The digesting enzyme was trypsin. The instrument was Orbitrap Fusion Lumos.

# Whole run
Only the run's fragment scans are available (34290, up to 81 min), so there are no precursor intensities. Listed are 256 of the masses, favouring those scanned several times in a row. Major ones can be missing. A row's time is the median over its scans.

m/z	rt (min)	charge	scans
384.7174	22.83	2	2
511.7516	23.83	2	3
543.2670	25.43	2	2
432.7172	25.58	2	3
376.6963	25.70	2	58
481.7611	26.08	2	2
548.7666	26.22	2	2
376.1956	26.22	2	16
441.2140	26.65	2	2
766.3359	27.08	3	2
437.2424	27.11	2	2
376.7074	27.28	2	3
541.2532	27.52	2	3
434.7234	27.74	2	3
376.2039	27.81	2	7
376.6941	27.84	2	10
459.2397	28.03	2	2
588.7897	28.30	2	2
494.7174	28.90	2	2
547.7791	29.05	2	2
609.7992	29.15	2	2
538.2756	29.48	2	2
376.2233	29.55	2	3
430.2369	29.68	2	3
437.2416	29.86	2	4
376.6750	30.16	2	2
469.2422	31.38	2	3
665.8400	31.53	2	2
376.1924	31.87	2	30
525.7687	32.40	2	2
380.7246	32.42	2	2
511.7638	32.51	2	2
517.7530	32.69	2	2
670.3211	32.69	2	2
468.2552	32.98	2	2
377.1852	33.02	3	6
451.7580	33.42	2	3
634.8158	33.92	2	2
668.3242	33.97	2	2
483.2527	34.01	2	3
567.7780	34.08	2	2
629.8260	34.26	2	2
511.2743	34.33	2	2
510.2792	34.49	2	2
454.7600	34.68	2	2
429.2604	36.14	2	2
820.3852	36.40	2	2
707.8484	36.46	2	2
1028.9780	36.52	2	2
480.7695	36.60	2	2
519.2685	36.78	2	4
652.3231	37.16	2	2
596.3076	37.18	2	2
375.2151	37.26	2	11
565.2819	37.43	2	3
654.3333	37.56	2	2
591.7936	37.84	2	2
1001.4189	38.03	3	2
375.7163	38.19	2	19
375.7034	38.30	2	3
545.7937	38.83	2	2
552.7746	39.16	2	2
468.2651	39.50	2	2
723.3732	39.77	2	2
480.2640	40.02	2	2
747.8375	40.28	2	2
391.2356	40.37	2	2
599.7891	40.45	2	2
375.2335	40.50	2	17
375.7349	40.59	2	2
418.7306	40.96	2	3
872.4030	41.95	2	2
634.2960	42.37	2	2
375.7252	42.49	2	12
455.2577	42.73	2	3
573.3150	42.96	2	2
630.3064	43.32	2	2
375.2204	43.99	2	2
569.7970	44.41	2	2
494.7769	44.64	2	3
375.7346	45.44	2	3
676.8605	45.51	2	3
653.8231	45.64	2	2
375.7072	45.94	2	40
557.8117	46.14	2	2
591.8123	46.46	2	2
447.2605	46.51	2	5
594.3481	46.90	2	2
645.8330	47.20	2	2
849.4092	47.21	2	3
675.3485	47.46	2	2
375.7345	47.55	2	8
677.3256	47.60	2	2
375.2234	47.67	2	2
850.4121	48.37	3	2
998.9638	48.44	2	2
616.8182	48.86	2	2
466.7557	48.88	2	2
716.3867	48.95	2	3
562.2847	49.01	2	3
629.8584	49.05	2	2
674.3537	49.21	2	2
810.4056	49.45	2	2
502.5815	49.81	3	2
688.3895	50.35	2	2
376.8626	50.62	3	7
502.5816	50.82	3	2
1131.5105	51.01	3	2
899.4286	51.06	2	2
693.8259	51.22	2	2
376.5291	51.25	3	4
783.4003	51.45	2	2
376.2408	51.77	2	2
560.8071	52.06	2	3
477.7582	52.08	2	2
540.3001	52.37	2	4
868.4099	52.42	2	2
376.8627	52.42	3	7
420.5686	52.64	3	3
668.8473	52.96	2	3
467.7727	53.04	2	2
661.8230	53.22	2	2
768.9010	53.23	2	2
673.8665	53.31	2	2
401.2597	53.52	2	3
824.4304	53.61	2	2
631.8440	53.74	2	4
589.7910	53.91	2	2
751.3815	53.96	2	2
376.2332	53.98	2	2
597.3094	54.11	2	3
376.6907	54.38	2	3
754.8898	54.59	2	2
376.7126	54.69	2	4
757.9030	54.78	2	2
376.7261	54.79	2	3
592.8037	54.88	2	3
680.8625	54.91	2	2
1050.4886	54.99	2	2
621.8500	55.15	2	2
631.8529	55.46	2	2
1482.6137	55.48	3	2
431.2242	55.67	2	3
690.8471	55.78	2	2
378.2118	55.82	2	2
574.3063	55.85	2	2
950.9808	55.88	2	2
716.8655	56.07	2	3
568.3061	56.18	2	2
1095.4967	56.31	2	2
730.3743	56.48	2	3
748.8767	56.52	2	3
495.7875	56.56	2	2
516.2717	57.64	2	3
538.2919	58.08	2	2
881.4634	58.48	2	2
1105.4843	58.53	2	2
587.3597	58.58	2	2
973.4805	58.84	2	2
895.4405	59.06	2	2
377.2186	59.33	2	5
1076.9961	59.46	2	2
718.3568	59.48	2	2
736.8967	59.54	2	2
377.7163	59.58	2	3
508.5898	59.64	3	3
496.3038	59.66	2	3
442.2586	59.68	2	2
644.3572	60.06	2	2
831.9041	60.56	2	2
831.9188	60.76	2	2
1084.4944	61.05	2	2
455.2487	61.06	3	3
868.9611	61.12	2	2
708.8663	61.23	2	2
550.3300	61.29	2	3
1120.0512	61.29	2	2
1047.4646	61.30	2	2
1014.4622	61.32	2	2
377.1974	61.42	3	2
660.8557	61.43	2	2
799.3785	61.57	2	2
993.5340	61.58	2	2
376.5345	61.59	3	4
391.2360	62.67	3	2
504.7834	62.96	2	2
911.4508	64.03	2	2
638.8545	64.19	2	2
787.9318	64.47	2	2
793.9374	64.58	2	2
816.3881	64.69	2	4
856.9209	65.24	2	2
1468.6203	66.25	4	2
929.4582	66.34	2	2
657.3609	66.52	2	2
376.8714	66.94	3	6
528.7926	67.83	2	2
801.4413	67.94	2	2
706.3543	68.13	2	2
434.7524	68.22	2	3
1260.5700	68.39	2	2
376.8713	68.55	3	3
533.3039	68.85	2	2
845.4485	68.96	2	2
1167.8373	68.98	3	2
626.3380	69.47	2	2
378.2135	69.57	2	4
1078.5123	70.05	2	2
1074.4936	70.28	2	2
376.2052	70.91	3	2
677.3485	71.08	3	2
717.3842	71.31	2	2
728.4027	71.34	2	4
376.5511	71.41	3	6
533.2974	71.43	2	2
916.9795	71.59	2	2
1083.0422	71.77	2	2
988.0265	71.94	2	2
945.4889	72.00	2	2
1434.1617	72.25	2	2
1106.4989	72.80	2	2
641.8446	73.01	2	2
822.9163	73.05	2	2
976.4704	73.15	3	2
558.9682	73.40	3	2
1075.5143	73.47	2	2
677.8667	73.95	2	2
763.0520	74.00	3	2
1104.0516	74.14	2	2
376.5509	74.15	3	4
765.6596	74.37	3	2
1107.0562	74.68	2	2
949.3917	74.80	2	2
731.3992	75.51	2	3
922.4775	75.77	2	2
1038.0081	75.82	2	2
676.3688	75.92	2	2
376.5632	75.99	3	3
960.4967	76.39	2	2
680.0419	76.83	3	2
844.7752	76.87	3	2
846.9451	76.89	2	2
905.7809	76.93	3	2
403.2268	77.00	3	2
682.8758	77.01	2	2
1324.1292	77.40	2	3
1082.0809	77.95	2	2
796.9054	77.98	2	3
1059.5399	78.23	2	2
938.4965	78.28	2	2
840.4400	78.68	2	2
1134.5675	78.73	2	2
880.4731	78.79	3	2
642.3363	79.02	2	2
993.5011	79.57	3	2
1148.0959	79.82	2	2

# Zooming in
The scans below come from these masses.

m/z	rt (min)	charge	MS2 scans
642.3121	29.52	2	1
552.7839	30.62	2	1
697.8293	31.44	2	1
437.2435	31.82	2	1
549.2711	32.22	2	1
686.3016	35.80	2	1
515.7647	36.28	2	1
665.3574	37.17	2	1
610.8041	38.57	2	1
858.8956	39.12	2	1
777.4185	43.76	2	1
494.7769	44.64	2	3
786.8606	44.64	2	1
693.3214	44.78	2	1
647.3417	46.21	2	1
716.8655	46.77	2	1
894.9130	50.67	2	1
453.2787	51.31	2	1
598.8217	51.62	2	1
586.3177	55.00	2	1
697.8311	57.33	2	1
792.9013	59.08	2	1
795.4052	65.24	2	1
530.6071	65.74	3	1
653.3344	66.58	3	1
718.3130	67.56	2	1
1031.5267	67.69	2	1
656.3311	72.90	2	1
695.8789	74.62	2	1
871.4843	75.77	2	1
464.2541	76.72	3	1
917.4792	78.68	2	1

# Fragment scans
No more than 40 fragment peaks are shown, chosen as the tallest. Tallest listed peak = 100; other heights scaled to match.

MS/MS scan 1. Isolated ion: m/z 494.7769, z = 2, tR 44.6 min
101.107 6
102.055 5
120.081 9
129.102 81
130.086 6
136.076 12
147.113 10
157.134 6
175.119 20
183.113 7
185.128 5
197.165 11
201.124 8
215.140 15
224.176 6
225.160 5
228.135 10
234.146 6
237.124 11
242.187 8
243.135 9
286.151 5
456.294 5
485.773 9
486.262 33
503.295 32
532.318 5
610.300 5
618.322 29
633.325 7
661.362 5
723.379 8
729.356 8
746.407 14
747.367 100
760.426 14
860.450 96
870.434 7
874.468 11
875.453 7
Fragment assignments:
747.367: y(6)
860.450: y(7)
486.262: b(4)
503.295: y(4)
618.322: y(5)
175.119: y(1)
215.140: int(LE-CO)
243.135: int(LE)
485.773: precursor-H2O^2
201.124: int(SI)
242.187: b(2)
729.356: y(6)-H2O
183.113: int(SI-H2O)
101.107: a(1)
224.176: b(2)-H2O
225.160: b(2)-NH3
286.151: y(2)-NH3
102.055: immonium E
Proposed sequence: KLEDSIQR
Posterior probability: 99%
Also possible: n/a

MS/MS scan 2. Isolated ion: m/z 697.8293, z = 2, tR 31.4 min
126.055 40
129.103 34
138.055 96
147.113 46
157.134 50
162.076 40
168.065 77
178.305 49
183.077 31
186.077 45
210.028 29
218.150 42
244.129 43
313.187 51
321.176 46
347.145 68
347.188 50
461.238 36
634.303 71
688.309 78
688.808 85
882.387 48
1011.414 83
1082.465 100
Fragment assignments:
1082.465: y(9)
688.808: precursor-H2O^2
1011.414: y(8)
313.187: b(3)
157.134: a(2)
347.188: y(3)
882.387: y(7)
147.113: y(1)
218.150: y(2)
461.238: y(4)
129.103: y(1)-H2O
Proposed sequence: LAQAEEEYNEAK
Posterior probability: 99%
Also possible: n/a

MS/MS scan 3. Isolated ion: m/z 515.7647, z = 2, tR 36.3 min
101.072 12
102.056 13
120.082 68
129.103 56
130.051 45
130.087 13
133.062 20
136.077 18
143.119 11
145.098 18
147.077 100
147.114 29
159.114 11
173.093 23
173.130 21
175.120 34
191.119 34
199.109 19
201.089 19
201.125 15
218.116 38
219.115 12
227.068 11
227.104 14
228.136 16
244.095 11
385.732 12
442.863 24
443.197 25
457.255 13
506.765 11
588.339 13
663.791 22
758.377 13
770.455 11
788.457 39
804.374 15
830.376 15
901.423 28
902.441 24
Fragment assignments:
175.120: y(1)
901.423: y(8)
804.374: y(7)
457.255: y(4)
Proposed sequence: KPTMDAPNR at M+1
Posterior probability: 80%
Also possible: n/a

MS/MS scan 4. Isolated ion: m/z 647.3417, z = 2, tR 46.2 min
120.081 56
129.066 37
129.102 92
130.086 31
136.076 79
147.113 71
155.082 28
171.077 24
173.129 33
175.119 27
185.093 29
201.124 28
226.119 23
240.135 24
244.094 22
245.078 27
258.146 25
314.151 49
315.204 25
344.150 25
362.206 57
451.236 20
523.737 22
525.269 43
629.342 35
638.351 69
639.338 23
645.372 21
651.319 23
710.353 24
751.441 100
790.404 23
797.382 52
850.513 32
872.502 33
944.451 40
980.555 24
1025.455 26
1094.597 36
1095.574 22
Fragment assignments:
751.441: y(6)
129.102: y(1)-H2O
136.076: immonium Y
147.113: y(1)
638.351: y(5)
362.206: y(3)
525.269: y(4)
129.066: b(2)
1094.597: y(9)
850.513: y(7)
130.086: y(1)-NH3
258.146: y(2)-NH3
244.094: int(GAD)
Proposed sequence: AGADEVILYSQK
Posterior probability: 99%
Also possible: n/a

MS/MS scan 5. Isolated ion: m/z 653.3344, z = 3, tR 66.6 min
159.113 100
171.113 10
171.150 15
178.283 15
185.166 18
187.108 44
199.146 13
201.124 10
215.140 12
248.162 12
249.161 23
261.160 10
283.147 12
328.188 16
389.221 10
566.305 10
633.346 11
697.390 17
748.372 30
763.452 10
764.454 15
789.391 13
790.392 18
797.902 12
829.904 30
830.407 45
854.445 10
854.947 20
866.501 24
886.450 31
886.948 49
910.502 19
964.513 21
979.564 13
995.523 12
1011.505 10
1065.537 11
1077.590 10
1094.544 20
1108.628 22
Fragment assignments:
159.113: a(2)
886.948: y(15)^2 isotope
830.407: y(14)^2 isotope
187.108: b(2)
886.450: y(15)^2
829.904: y(14)^2
748.372: y(13)^2
964.513: y(8)
797.902: y(14)-CH4SO^2
248.162: y(2)
633.346: y(11)^2
1077.590: y(9)
854.445: y(15)-CH4SO^2
Proposed sequence: SVLYDDSTINKVEM[Oxidation]VTK
Posterior probability: 90%
Also possible: n/a

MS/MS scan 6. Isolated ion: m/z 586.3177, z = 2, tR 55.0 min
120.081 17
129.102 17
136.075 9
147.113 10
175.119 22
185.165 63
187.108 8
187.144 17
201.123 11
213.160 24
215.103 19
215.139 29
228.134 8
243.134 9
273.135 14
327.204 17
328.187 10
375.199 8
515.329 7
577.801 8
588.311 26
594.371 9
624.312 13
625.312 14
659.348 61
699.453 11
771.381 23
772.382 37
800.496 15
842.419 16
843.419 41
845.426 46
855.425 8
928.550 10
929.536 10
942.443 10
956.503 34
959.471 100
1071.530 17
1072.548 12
Fragment assignments:
959.471: y(8)
185.165: a(2)
659.348: y(6)
845.426: y(7)
588.311: y(5)
213.160: b(2)
175.119: y(1)
327.204: b(3)
1072.548: y(9)
942.443: y(8)-NH3
228.134: int(IN)
375.199: y(3)
577.801: precursor-NH3^2
Proposed sequence: VINWANVAER
Posterior probability: 99%
Also possible: n/a

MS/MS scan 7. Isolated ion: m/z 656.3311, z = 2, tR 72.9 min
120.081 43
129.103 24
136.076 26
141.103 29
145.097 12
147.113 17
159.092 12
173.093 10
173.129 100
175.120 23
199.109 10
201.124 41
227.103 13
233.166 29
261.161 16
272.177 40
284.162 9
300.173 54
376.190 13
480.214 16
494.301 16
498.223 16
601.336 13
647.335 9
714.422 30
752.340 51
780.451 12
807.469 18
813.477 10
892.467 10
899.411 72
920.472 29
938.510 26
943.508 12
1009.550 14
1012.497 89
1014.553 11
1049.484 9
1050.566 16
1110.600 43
Fragment assignments:
1012.497: y(8)
899.411: y(7)
300.173: b(2)
752.340: y(6)
120.081: immonium F
272.177: a(2)
233.166: int(LF-CO)
136.076: immonium Y
175.120: y(1)
261.161: int(LF)
159.092: immonium W
647.335: precursor-H2O^2
Proposed sequence: LWLFGYNENR
Posterior probability: 90%
Also possible: n/a

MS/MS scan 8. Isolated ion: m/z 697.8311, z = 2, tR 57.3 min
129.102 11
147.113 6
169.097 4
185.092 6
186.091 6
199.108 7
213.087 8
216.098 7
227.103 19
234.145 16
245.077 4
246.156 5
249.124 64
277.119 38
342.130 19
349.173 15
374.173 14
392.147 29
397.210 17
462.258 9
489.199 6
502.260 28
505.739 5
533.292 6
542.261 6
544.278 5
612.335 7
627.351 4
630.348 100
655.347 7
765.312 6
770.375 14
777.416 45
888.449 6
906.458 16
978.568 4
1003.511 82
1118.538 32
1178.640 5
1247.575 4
Fragment assignments:
630.348: y(6)
1003.511: y(9)
249.124: a(2)
777.416: y(7)
277.119: b(2)
1118.538: y(10)
392.147: b(3)
502.260: y(9)^2
342.130: int(EDP)
227.103: int(PE)
397.210: int(PAID)
234.145: y(2)
906.458: y(8)
349.173: y(3)
374.173: int(PEF)
129.102: y(1)-H2O
462.258: y(4)
213.087: int(DP)
612.335: y(6)-H2O
655.347: int(PEFPAI)
199.108: int(PE-CO)
489.199: b(4)
185.092: int(DP-CO)
147.113: y(1)
888.449: y(8)-H2O
542.261: int(PEFPA)
765.312: b(6)
533.292: y(5)
169.097: int(PA)
245.077: int(ED)
1247.575: y(11)
Proposed sequence: FEDPEFPAIDSK
Posterior probability: 99%
Also possible: n/a

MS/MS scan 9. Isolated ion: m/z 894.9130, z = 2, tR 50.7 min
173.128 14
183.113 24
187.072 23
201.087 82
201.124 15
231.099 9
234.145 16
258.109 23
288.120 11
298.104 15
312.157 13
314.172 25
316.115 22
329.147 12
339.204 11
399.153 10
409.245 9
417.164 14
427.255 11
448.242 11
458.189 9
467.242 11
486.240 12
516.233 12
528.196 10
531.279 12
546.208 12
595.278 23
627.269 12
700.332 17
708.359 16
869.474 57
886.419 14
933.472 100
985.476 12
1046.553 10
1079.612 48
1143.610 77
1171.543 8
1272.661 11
Fragment assignments:
201.087: b(2)
314.172: b(3)
258.109: int(GEA)
886.419: b(8)
985.476: b(9)
329.147: y(4)-H2O
427.255: b(4)
458.189: y(5)-H2O
409.245: b(4)-H2O
1171.543: b(11)
Proposed sequence: EAIIQSEDVGEAAEGAEA
Posterior probability: 90%
Also possible: n/a

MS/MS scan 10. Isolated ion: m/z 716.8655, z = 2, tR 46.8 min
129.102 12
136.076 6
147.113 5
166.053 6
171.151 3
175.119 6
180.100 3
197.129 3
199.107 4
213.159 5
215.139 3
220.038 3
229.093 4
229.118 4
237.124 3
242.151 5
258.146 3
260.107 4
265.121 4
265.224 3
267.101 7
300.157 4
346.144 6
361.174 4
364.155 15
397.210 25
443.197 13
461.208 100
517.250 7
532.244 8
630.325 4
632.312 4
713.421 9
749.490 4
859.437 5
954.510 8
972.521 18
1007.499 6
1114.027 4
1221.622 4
Fragment assignments:
461.208: y(4)
397.210: y(4)-CH4SO
972.521: b(9)
364.155: y(3)
443.197: y(4)-H2O
532.244: y(5)
954.510: b(9)-H2O
517.250: b(4)
267.101: y(2)
346.144: y(3)-H2O
166.053: y(1)
260.107: b(2)
300.157: y(3)-CH4SO
630.325: b(5)
199.107: int(PT)
258.146: int(KE)
Proposed sequence: MQKEISALAPPTM[Oxidation]
Posterior probability: 99%
Also possible: n/a

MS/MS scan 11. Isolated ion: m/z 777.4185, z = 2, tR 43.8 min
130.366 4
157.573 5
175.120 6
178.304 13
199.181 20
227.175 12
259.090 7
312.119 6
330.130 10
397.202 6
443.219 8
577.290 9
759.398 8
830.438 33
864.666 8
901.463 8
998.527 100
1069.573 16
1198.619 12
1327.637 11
Fragment assignments:
998.527: y(10)
830.438: y(8)
199.181: a(2)
1069.573: y(11)
1198.619: y(12)
227.175: b(2)
1327.637: y(13)
330.130: int(EEA)
577.290: y(5)
901.463: y(9)
259.090: int(EE)
175.120: y(1)
312.119: int(EEA-H2O)
Proposed sequence: IIEEAPAPGVSSEVR
Posterior probability: 99%
Also possible: n/a

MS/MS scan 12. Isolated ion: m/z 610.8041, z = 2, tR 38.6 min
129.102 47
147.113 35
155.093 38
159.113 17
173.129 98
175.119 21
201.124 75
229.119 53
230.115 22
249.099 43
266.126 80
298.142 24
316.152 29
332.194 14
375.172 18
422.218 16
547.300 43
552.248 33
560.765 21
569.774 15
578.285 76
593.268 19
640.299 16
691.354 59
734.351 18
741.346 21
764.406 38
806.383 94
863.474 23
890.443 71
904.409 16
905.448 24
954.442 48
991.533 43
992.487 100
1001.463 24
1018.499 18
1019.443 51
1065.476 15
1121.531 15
Fragment assignments:
992.487: y(10)
806.383: y(8)
201.124: a(2)
691.354: y(7)
229.119: b(2)
547.300: y(5)
316.152: b(3)
905.448: y(9)
298.142: b(3)-H2O
175.119: y(1)
1121.531: y(11)
Proposed sequence: VESVDGSPGAFR
Posterior probability: 99%
Also possible: n/a

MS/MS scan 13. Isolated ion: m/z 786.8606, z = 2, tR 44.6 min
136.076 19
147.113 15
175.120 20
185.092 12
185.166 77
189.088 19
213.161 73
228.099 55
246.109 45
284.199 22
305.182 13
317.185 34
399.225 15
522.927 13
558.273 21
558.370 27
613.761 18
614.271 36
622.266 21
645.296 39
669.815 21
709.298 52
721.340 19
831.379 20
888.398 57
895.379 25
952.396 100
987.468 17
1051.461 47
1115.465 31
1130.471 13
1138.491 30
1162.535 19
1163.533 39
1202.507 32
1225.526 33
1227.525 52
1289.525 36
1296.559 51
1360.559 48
Fragment assignments:
952.396: y(8)
185.166: a(2)
213.161: b(2)
888.398: y(8)-CH4SO
228.099: int(ASS-H2O)
709.298: y(6)
1360.559: y(12)
1051.461: y(9)-CH4SO
246.109: int(ASS)
645.296: y(6)-CH4SO
1289.525: y(11)
1225.526: y(11)-CH4SO
1202.507: y(10)
1115.465: y(9)
1138.491: y(10)-CH4SO
895.379: y(7)
284.199: b(3)
622.266: y(5)
175.120: y(1)
831.379: y(7)-CH4SO
136.076: immonium Y
Proposed sequence: LVASSYGWSGNM[Oxidation]ER
Posterior probability: 99%
Also possible: n/a

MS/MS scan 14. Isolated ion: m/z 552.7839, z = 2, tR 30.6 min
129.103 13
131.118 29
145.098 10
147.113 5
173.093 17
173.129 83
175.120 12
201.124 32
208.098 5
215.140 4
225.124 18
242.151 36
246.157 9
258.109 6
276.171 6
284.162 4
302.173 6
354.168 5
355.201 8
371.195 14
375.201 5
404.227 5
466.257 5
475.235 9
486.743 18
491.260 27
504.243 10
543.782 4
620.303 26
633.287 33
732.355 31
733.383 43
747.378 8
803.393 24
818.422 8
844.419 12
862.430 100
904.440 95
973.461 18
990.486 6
Fragment assignments:
904.440: y(8)
173.129: a(2)
633.287: y(5)
201.124: b(2)
732.355: y(6)
803.393: y(7)
173.093: int(TA)
175.120: y(1)
504.243: y(4)
145.098: int(TA-CO)
246.157: y(2)
355.201: b(4)-H2O
302.173: b(3)
375.201: y(3)
284.162: b(3)-H2O
543.782: precursor-H2O^2
Proposed sequence: TVTAVEEEAR
Posterior probability: 99%
Also possible: n/a

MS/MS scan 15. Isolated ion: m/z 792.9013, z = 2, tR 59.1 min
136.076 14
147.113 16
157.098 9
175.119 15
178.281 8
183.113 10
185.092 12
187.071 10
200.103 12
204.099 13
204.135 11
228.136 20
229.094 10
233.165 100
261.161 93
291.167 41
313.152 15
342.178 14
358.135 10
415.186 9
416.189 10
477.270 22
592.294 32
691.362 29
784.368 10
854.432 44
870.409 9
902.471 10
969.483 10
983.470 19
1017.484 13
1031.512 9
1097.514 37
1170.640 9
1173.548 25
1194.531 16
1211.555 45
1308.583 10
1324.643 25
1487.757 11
Fragment assignments:
233.165: a(2)
261.161: b(2)
1211.555: y(11)
854.432: y(8)
291.167: y(3)
1097.514: y(10)
592.294: y(6)
691.362: y(7)
1324.643: y(12)
477.270: y(5)
228.136: int(IN)
983.470: y(9)
1194.531: y(11)-NH3
147.113: y(1)
136.076: immonium Y
342.178: int(INN)
204.135: y(2)
229.094: int(NN)
358.135: int(NNE)
Proposed sequence: LFINNEYVDSVSGK
Posterior probability: 99%
Also possible: n/a

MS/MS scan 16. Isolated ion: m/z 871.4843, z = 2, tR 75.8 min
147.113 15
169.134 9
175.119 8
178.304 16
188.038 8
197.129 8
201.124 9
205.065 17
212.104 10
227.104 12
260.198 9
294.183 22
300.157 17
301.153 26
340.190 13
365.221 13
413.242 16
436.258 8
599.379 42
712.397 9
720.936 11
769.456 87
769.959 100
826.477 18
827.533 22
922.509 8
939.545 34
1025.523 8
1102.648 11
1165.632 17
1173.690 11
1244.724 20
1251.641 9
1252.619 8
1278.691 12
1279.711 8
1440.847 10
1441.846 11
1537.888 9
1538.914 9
Fragment assignments:
769.959: y(14)^2 isotope
769.456: y(14)^2
599.379: y(5)
294.183: int(PPV)
1244.724: y(11)
205.065: b(2)
147.113: y(1)
365.221: int(PPVA)
340.190: int(IPE)
1441.846: y(13) isotope
1102.648: y(9)
720.936: y(13)^2
1173.690: y(10)
1440.847: y(13)
1537.888: y(14)
260.198: y(2)
436.258: int(PPVAA)
Proposed sequence: GM[Oxidation]PPVAAYLNIPEIIK
Posterior probability: 99%
Also possible: n/a

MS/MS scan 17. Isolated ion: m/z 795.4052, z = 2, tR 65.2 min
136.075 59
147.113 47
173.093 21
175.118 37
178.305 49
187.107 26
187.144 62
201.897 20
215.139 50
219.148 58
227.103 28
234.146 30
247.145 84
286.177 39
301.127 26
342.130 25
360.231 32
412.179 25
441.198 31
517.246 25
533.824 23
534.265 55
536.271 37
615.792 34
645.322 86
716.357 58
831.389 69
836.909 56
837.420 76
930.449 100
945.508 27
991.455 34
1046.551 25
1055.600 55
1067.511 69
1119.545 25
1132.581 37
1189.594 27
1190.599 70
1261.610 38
Fragment assignments:
930.449: y(9)
645.322: y(6)
247.145: b(2)
1067.511: y(10)
831.389: y(8)
136.075: immonium Y
716.357: y(7)
219.148: a(2)
534.265: y(10)^2
147.113: y(1)
615.792: y(11)^2
360.231: b(3)
234.146: y(2)
Proposed sequence: FVIYHVDAPGQESK
Posterior probability: 99%
Also possible: n/a

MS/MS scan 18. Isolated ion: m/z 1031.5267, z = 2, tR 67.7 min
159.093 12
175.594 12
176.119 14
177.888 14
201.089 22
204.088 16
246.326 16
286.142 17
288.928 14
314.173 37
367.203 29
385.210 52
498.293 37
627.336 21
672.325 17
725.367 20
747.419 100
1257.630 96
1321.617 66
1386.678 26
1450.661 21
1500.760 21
Fragment assignments:
747.419: y(6)
1257.630: y(11)-CH4SO
1321.617: y(11)
385.210: b(4)
498.293: b(5)
314.173: b(3)
367.203: b(4)-H2O
1386.678: y(12)-CH4SO
201.089: b(2)
1450.661: y(12)
Proposed sequence: EAIALLEPM[Oxidation]TNDPVNYVR at M+1
Posterior probability: 90%
Also possible: n/a

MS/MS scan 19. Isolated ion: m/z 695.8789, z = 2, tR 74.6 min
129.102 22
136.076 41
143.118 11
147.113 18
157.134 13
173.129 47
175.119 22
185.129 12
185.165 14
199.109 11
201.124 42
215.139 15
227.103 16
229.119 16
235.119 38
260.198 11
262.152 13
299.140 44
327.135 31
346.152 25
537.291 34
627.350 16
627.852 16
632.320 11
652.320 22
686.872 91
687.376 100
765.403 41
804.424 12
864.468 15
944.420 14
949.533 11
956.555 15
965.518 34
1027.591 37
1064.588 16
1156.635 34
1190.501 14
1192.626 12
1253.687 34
Fragment assignments:
687.376: precursor-H2O^2 isotope
686.872: precursor-H2O^2
235.119: b(2)
1027.591: y(9)
1156.635: y(10)
1253.687: y(11)
346.152: b(3)-H2O
175.119: y(1)
627.852: y(11)^2 isotope
627.350: y(11)^2
956.555: y(8)
Proposed sequence: HPEAAQVEQIIR
Posterior probability: 90%
Also possible: n/a

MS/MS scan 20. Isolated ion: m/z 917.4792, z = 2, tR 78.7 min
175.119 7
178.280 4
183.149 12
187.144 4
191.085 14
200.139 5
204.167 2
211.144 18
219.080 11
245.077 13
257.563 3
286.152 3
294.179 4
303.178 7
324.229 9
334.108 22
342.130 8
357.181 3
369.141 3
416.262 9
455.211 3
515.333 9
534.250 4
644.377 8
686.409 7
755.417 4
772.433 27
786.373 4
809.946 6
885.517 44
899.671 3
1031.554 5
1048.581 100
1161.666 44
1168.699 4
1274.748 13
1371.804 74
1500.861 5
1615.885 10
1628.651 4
Fragment assignments:
1048.581: y(8)
1371.804: y(11)
885.517: y(7)
1161.666: y(9)
772.433: y(6)
334.108: b(3)
211.144: int(PL)
191.085: a(2)
1274.748: y(10)
245.077: int(DE)
183.149: int(PL-CO)
219.080: b(2)
1615.885: y(13)
416.262: y(3)
324.229: int(PLL)
515.333: y(4)
644.377: y(5)
342.130: int(DEP)
175.119: y(1)
686.409: y(11)^2
303.178: y(2)
1500.861: y(12)
1031.554: y(8)-NH3
786.373: b(7)
286.152: y(2)-NH3
Proposed sequence: SMDEPLLYLQQ[Deamidated]VLQR
Posterior probability: 98%
Also possible: n/a

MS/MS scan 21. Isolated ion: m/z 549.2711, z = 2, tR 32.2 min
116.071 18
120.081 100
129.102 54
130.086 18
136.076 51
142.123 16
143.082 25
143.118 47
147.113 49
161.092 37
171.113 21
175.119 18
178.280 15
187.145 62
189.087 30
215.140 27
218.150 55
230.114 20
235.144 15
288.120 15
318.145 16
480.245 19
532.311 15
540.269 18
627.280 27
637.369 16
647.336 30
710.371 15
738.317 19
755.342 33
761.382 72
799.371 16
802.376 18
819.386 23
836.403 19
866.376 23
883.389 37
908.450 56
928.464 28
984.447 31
Fragment assignments:
120.081: immonium F
187.145: a(2)
218.150: y(2)
129.102: y(1)-H2O
147.113: y(1)
883.389: y(7)
755.342: y(6)
984.447: y(8)
215.140: b(2)
627.280: y(5)
866.376: y(7)-NH3
230.114: int(TQ)
480.245: y(4)
738.317: y(6)-NH3
540.269: precursor-H2O^2
130.086: y(1)-NH3
Proposed sequence: LTQQM[Oxidation]FDAK
Posterior probability: 99%
Also possible: n/a

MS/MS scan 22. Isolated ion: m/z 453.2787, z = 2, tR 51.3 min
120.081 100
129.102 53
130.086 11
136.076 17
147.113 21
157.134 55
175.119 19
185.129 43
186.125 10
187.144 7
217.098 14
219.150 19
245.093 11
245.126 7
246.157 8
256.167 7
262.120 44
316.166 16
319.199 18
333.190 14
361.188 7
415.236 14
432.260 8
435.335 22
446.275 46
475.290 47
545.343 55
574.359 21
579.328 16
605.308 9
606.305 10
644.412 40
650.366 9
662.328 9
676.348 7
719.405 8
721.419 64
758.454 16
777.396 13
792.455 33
Fragment assignments:
120.081: immonium F
721.419: y(7)
157.134: a(2)
129.102: y(1)-H2O
475.290: y(5)
185.129: b(2)
792.455: y(8)
147.113: y(1)
574.359: y(6)
319.199: y(3)
130.086: y(1)-NH3
256.167: int(VGV)
Proposed sequence: LAFVGVTAK
Posterior probability: 99%
Also possible: n/a

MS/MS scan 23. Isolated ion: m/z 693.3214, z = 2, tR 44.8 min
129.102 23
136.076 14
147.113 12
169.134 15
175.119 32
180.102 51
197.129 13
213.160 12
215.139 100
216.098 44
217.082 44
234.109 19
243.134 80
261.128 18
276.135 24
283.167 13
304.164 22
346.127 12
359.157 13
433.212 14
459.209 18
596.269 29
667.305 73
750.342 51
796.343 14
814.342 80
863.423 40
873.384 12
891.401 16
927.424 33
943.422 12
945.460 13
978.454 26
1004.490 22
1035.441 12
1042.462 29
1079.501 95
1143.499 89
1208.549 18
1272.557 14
Fragment assignments:
215.139: a(2)
1079.501: y(9)-CH4SO
1143.499: y(9)
243.134: b(2)
814.342: y(6)
667.305: y(5)
750.342: y(6)-CH4SO
217.082: int(TD)
863.423: y(7)-CH4SO
927.424: y(7)
175.119: y(1)
1042.462: y(8)
596.269: y(4)
978.454: y(8)-CH4SO
304.164: y(2)
261.128: int(IM[Oxidation])
1208.549: y(10)-CH4SO
459.209: b(4)
1272.557: y(10)
136.076: immonium Y
346.127: int(ETD)
Proposed sequence: IETDIM[Oxidation]AYEER
Posterior probability: 99%
Also possible: n/a

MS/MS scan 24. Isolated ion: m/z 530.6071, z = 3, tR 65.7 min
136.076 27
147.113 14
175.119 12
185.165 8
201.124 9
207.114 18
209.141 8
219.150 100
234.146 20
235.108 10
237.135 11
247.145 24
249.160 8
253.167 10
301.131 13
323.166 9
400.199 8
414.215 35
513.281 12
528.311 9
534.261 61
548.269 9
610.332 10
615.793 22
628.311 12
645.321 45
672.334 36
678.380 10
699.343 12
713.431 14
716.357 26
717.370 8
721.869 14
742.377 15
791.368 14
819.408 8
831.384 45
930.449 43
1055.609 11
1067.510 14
The same neutral mass as scan 17, in a different charge state. Shared peaks include that scan's y(2), y(6), y(7), y(8), y(9), y(10), y(10)^2 and y(11)^2.
Fragment assignments:
219.150: a(2)
534.261: y(10)^2
831.384: y(8)
645.321: y(6)
930.449: y(9)
672.334: y(12)^2
414.215: int(IYH)
136.076: immonium Y
716.357: y(7)
247.145: b(2)
615.793: y(11)^2
234.146: y(2)
1067.510: y(10)
721.869: y(13)^2
147.113: y(1)
301.131: int(YH)
513.281: int(VIYH)
237.135: int(HV)
323.166: y(6)^2
548.269: y(5)
400.199: int(YHV)
209.141: int(HV-CO)
Proposed sequence: FVIYHVDAPGQESK
Posterior probability: 99%
Also possible: n/a

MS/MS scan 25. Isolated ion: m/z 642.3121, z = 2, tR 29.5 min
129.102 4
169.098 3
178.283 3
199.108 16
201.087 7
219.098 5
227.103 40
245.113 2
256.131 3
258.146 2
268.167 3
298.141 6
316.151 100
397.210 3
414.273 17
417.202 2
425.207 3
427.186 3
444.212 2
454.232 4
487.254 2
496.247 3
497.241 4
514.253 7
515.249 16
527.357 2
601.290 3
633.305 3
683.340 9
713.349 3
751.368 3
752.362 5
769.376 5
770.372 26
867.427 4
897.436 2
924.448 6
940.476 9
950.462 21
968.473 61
Fragment assignments:
316.151: y(3)
968.473: b(10)
227.103: int(PE)
770.372: b(8)
950.462: b(10)-H2O
199.108: int(PT)
515.249: b(5)
940.476: a(10)
683.340: b(7)
201.087: y(2)-H2O
514.253: y(5)
298.141: b(3)-NH3
769.376: y(8)
752.362: b(8)-H2O
219.098: y(2)
454.232: int(PASPT)
497.241: b(5)-H2O
867.427: b(9)
256.131: int(PAS)
633.305: precursor-H2O^2
601.290: y(6)
751.368: y(8)-H2O
169.098: int(AP)
425.207: b(9)-H2O^2
496.247: y(5)-H2O
427.186: b(4)-NH3
487.254: a(5)
417.202: y(4)
258.146: b(2)
444.212: b(4)
Proposed sequence: KEGEAPASPTPEA
Posterior probability: 99%
Also possible: n/a

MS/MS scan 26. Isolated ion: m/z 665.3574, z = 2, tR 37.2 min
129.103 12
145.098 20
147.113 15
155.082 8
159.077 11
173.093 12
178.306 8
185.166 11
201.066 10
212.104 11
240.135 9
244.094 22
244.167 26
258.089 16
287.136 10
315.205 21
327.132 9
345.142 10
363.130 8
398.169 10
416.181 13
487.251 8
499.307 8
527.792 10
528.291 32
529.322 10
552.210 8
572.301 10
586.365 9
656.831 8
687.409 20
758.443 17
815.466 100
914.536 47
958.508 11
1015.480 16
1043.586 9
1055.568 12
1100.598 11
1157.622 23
Fragment assignments:
815.466: y(9)
914.536: y(10)
244.167: y(2)
1157.622: y(13)
244.094: int(GGE)
315.205: y(3)
145.098: a(2)
687.409: y(7)
758.443: y(8)
147.113: y(1)
416.181: b(5)
173.093: b(2)
129.103: y(1)-H2O
159.077: int(TG)
212.104: b(3)-H2O
1100.598: y(12)
345.142: int(TGGE)
287.136: b(4)
398.169: b(5)-H2O
1043.586: y(11)
586.365: y(6)
155.082: b(2)-H2O
Proposed sequence: ATGGEVGATSALAPK
Posterior probability: 85%
Also possible: n/a

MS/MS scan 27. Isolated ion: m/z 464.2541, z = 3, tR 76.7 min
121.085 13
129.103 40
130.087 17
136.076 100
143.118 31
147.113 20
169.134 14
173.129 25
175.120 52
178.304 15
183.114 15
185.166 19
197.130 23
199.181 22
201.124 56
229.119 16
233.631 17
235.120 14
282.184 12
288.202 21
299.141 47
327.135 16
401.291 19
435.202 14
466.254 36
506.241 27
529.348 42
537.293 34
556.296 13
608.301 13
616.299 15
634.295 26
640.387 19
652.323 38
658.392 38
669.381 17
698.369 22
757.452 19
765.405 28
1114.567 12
Fragment assignments:
175.120: y(1)
529.348: y(4)
658.392: y(5)
506.241: b(5)
634.295: b(6)
288.202: y(2)
401.291: y(3)
640.387: y(5)-H2O
757.452: y(6)
235.120: b(2)
435.202: b(4)
Proposed sequence: HPEAAQVEQIIR
Posterior probability: 99%
Also possible: n/a

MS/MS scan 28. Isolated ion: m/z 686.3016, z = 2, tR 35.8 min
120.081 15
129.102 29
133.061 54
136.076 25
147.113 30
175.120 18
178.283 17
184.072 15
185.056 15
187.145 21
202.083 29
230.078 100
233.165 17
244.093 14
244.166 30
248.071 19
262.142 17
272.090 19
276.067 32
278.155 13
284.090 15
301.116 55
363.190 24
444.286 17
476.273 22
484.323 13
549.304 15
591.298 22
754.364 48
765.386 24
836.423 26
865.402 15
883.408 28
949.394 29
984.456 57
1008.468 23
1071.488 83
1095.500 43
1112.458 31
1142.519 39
Fragment assignments:
230.078: b(2)
1071.488: y(9)
984.456: y(8)
301.116: b(3)
754.364: y(6)
1142.519: y(10)
147.113: y(1)
202.083: a(2)
129.102: y(1)-H2O
883.408: y(7)
136.076: immonium Y
363.190: y(3)
476.273: y(4)
591.298: y(5)
262.142: y(2)
865.402: y(7)-H2O
284.090: b(3)-NH3
Proposed sequence: NN[Deamidated]ASTEYDLTDK
Posterior probability: 50%
Also possible: N[Deamidated]NASTEYDLTDK (45%)
The fragments leave the site open.

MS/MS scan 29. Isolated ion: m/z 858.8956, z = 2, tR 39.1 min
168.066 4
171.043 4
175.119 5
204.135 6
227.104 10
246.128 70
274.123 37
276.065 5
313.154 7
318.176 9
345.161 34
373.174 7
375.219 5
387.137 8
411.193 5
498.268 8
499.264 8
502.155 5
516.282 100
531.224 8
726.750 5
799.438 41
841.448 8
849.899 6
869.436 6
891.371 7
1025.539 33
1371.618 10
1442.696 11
Fragment assignments: none
Proposed sequence: no confident match

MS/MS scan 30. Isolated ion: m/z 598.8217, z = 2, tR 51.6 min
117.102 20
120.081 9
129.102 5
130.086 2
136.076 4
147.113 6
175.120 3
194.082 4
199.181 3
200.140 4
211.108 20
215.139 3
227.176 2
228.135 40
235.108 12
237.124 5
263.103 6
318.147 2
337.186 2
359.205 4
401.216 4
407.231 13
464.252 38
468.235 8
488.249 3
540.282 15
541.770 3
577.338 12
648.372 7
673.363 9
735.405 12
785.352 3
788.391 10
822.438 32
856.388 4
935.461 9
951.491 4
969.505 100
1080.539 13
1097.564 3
Fragment assignments: none
Proposed sequence: no confident match

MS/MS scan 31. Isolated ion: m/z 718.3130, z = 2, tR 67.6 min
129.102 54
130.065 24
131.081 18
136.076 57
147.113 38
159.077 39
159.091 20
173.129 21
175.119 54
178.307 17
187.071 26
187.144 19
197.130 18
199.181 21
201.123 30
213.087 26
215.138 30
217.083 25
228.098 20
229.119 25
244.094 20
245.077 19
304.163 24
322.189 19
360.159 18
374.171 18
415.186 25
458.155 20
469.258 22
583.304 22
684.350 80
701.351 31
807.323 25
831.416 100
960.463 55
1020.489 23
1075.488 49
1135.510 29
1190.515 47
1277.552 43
Fragment assignments:
831.416: y(6)
684.350: y(5)
960.463: y(7)
175.119: y(1)
1075.488: y(8)
1190.515: y(9)
1277.552: y(10)
159.077: b(2)
217.083: int(DE-CO)
583.304: y(4)
469.258: y(3)
228.098: b(3)-H2O
458.155: b(5)-H2O
245.077: int(DE)
322.189: y(2)
131.081: a(2)
Proposed sequence: ASSDDEFTNFFR
Posterior probability: 99%
Also possible: n/a

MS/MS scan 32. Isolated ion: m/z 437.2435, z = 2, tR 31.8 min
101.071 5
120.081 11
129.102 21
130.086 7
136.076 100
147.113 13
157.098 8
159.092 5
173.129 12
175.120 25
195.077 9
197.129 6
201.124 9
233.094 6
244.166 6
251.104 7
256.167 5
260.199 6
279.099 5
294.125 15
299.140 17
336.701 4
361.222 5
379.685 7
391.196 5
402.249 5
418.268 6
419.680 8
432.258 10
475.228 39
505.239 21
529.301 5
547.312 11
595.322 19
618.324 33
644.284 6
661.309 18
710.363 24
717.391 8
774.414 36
Fragment assignments:
774.414: y(7)
618.324: y(5)
175.120: y(1)
129.102: a(2)
505.239: y(4)
157.098: b(2)
717.391: y(6)
256.167: b(3)
391.196: y(3)
Proposed sequence: VGVLNSER
Posterior probability: 99%
Also possible: n/a

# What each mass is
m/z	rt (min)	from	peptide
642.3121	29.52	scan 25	KEGEAPASPTPEA
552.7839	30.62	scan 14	TVTAVEEEAR
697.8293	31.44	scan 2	LAQAEEEYNEAK
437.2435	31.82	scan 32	VGVLNSER
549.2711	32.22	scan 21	LTQQM[Oxidation]FDAK
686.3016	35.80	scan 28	NN[Deamidated]ASTEYDLTDK (site uncertain)
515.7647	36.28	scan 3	KPTMDAPNR at M+1 (uncertain)
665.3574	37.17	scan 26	ATGGEVGATSALAPK
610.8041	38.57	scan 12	VESVDGSPGAFR
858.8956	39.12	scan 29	unknown
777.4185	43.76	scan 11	IIEEAPAPGVSSEVR
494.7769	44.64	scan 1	KLEDSIQR
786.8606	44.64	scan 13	LVASSYGWSGNM[Oxidation]ER
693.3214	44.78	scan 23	IETDIM[Oxidation]AYEER
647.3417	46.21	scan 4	AGADEVILYSQK
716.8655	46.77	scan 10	MQKEISALAPPTM[Oxidation]
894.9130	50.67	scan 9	EAIIQSEDVGEAAEGAEA
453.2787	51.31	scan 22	LAFVGVTAK
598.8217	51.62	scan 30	unknown
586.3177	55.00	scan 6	VINWANVAER
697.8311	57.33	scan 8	FEDPEFPAIDSK
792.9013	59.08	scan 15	LFINNEYVDSVSGK
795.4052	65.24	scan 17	FVIYHVDAPGQESK
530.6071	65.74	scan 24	FVIYHVDAPGQESK
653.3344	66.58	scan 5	SVLYDDSTINKVEM[Oxidation]VTK
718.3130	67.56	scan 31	ASSDDEFTNFFR
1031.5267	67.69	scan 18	EAIALLEPM[Oxidation]TNDPVNYVR at M+1
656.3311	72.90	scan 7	LWLFGYNENR
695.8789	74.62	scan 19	HPEAAQVEQIIR
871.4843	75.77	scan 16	GM[Oxidation]PPVAAYLNIPEIIK
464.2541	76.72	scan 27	HPEAAQVEQIIR
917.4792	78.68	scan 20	SMDEPLLYLQQ[Deamidated]VLQR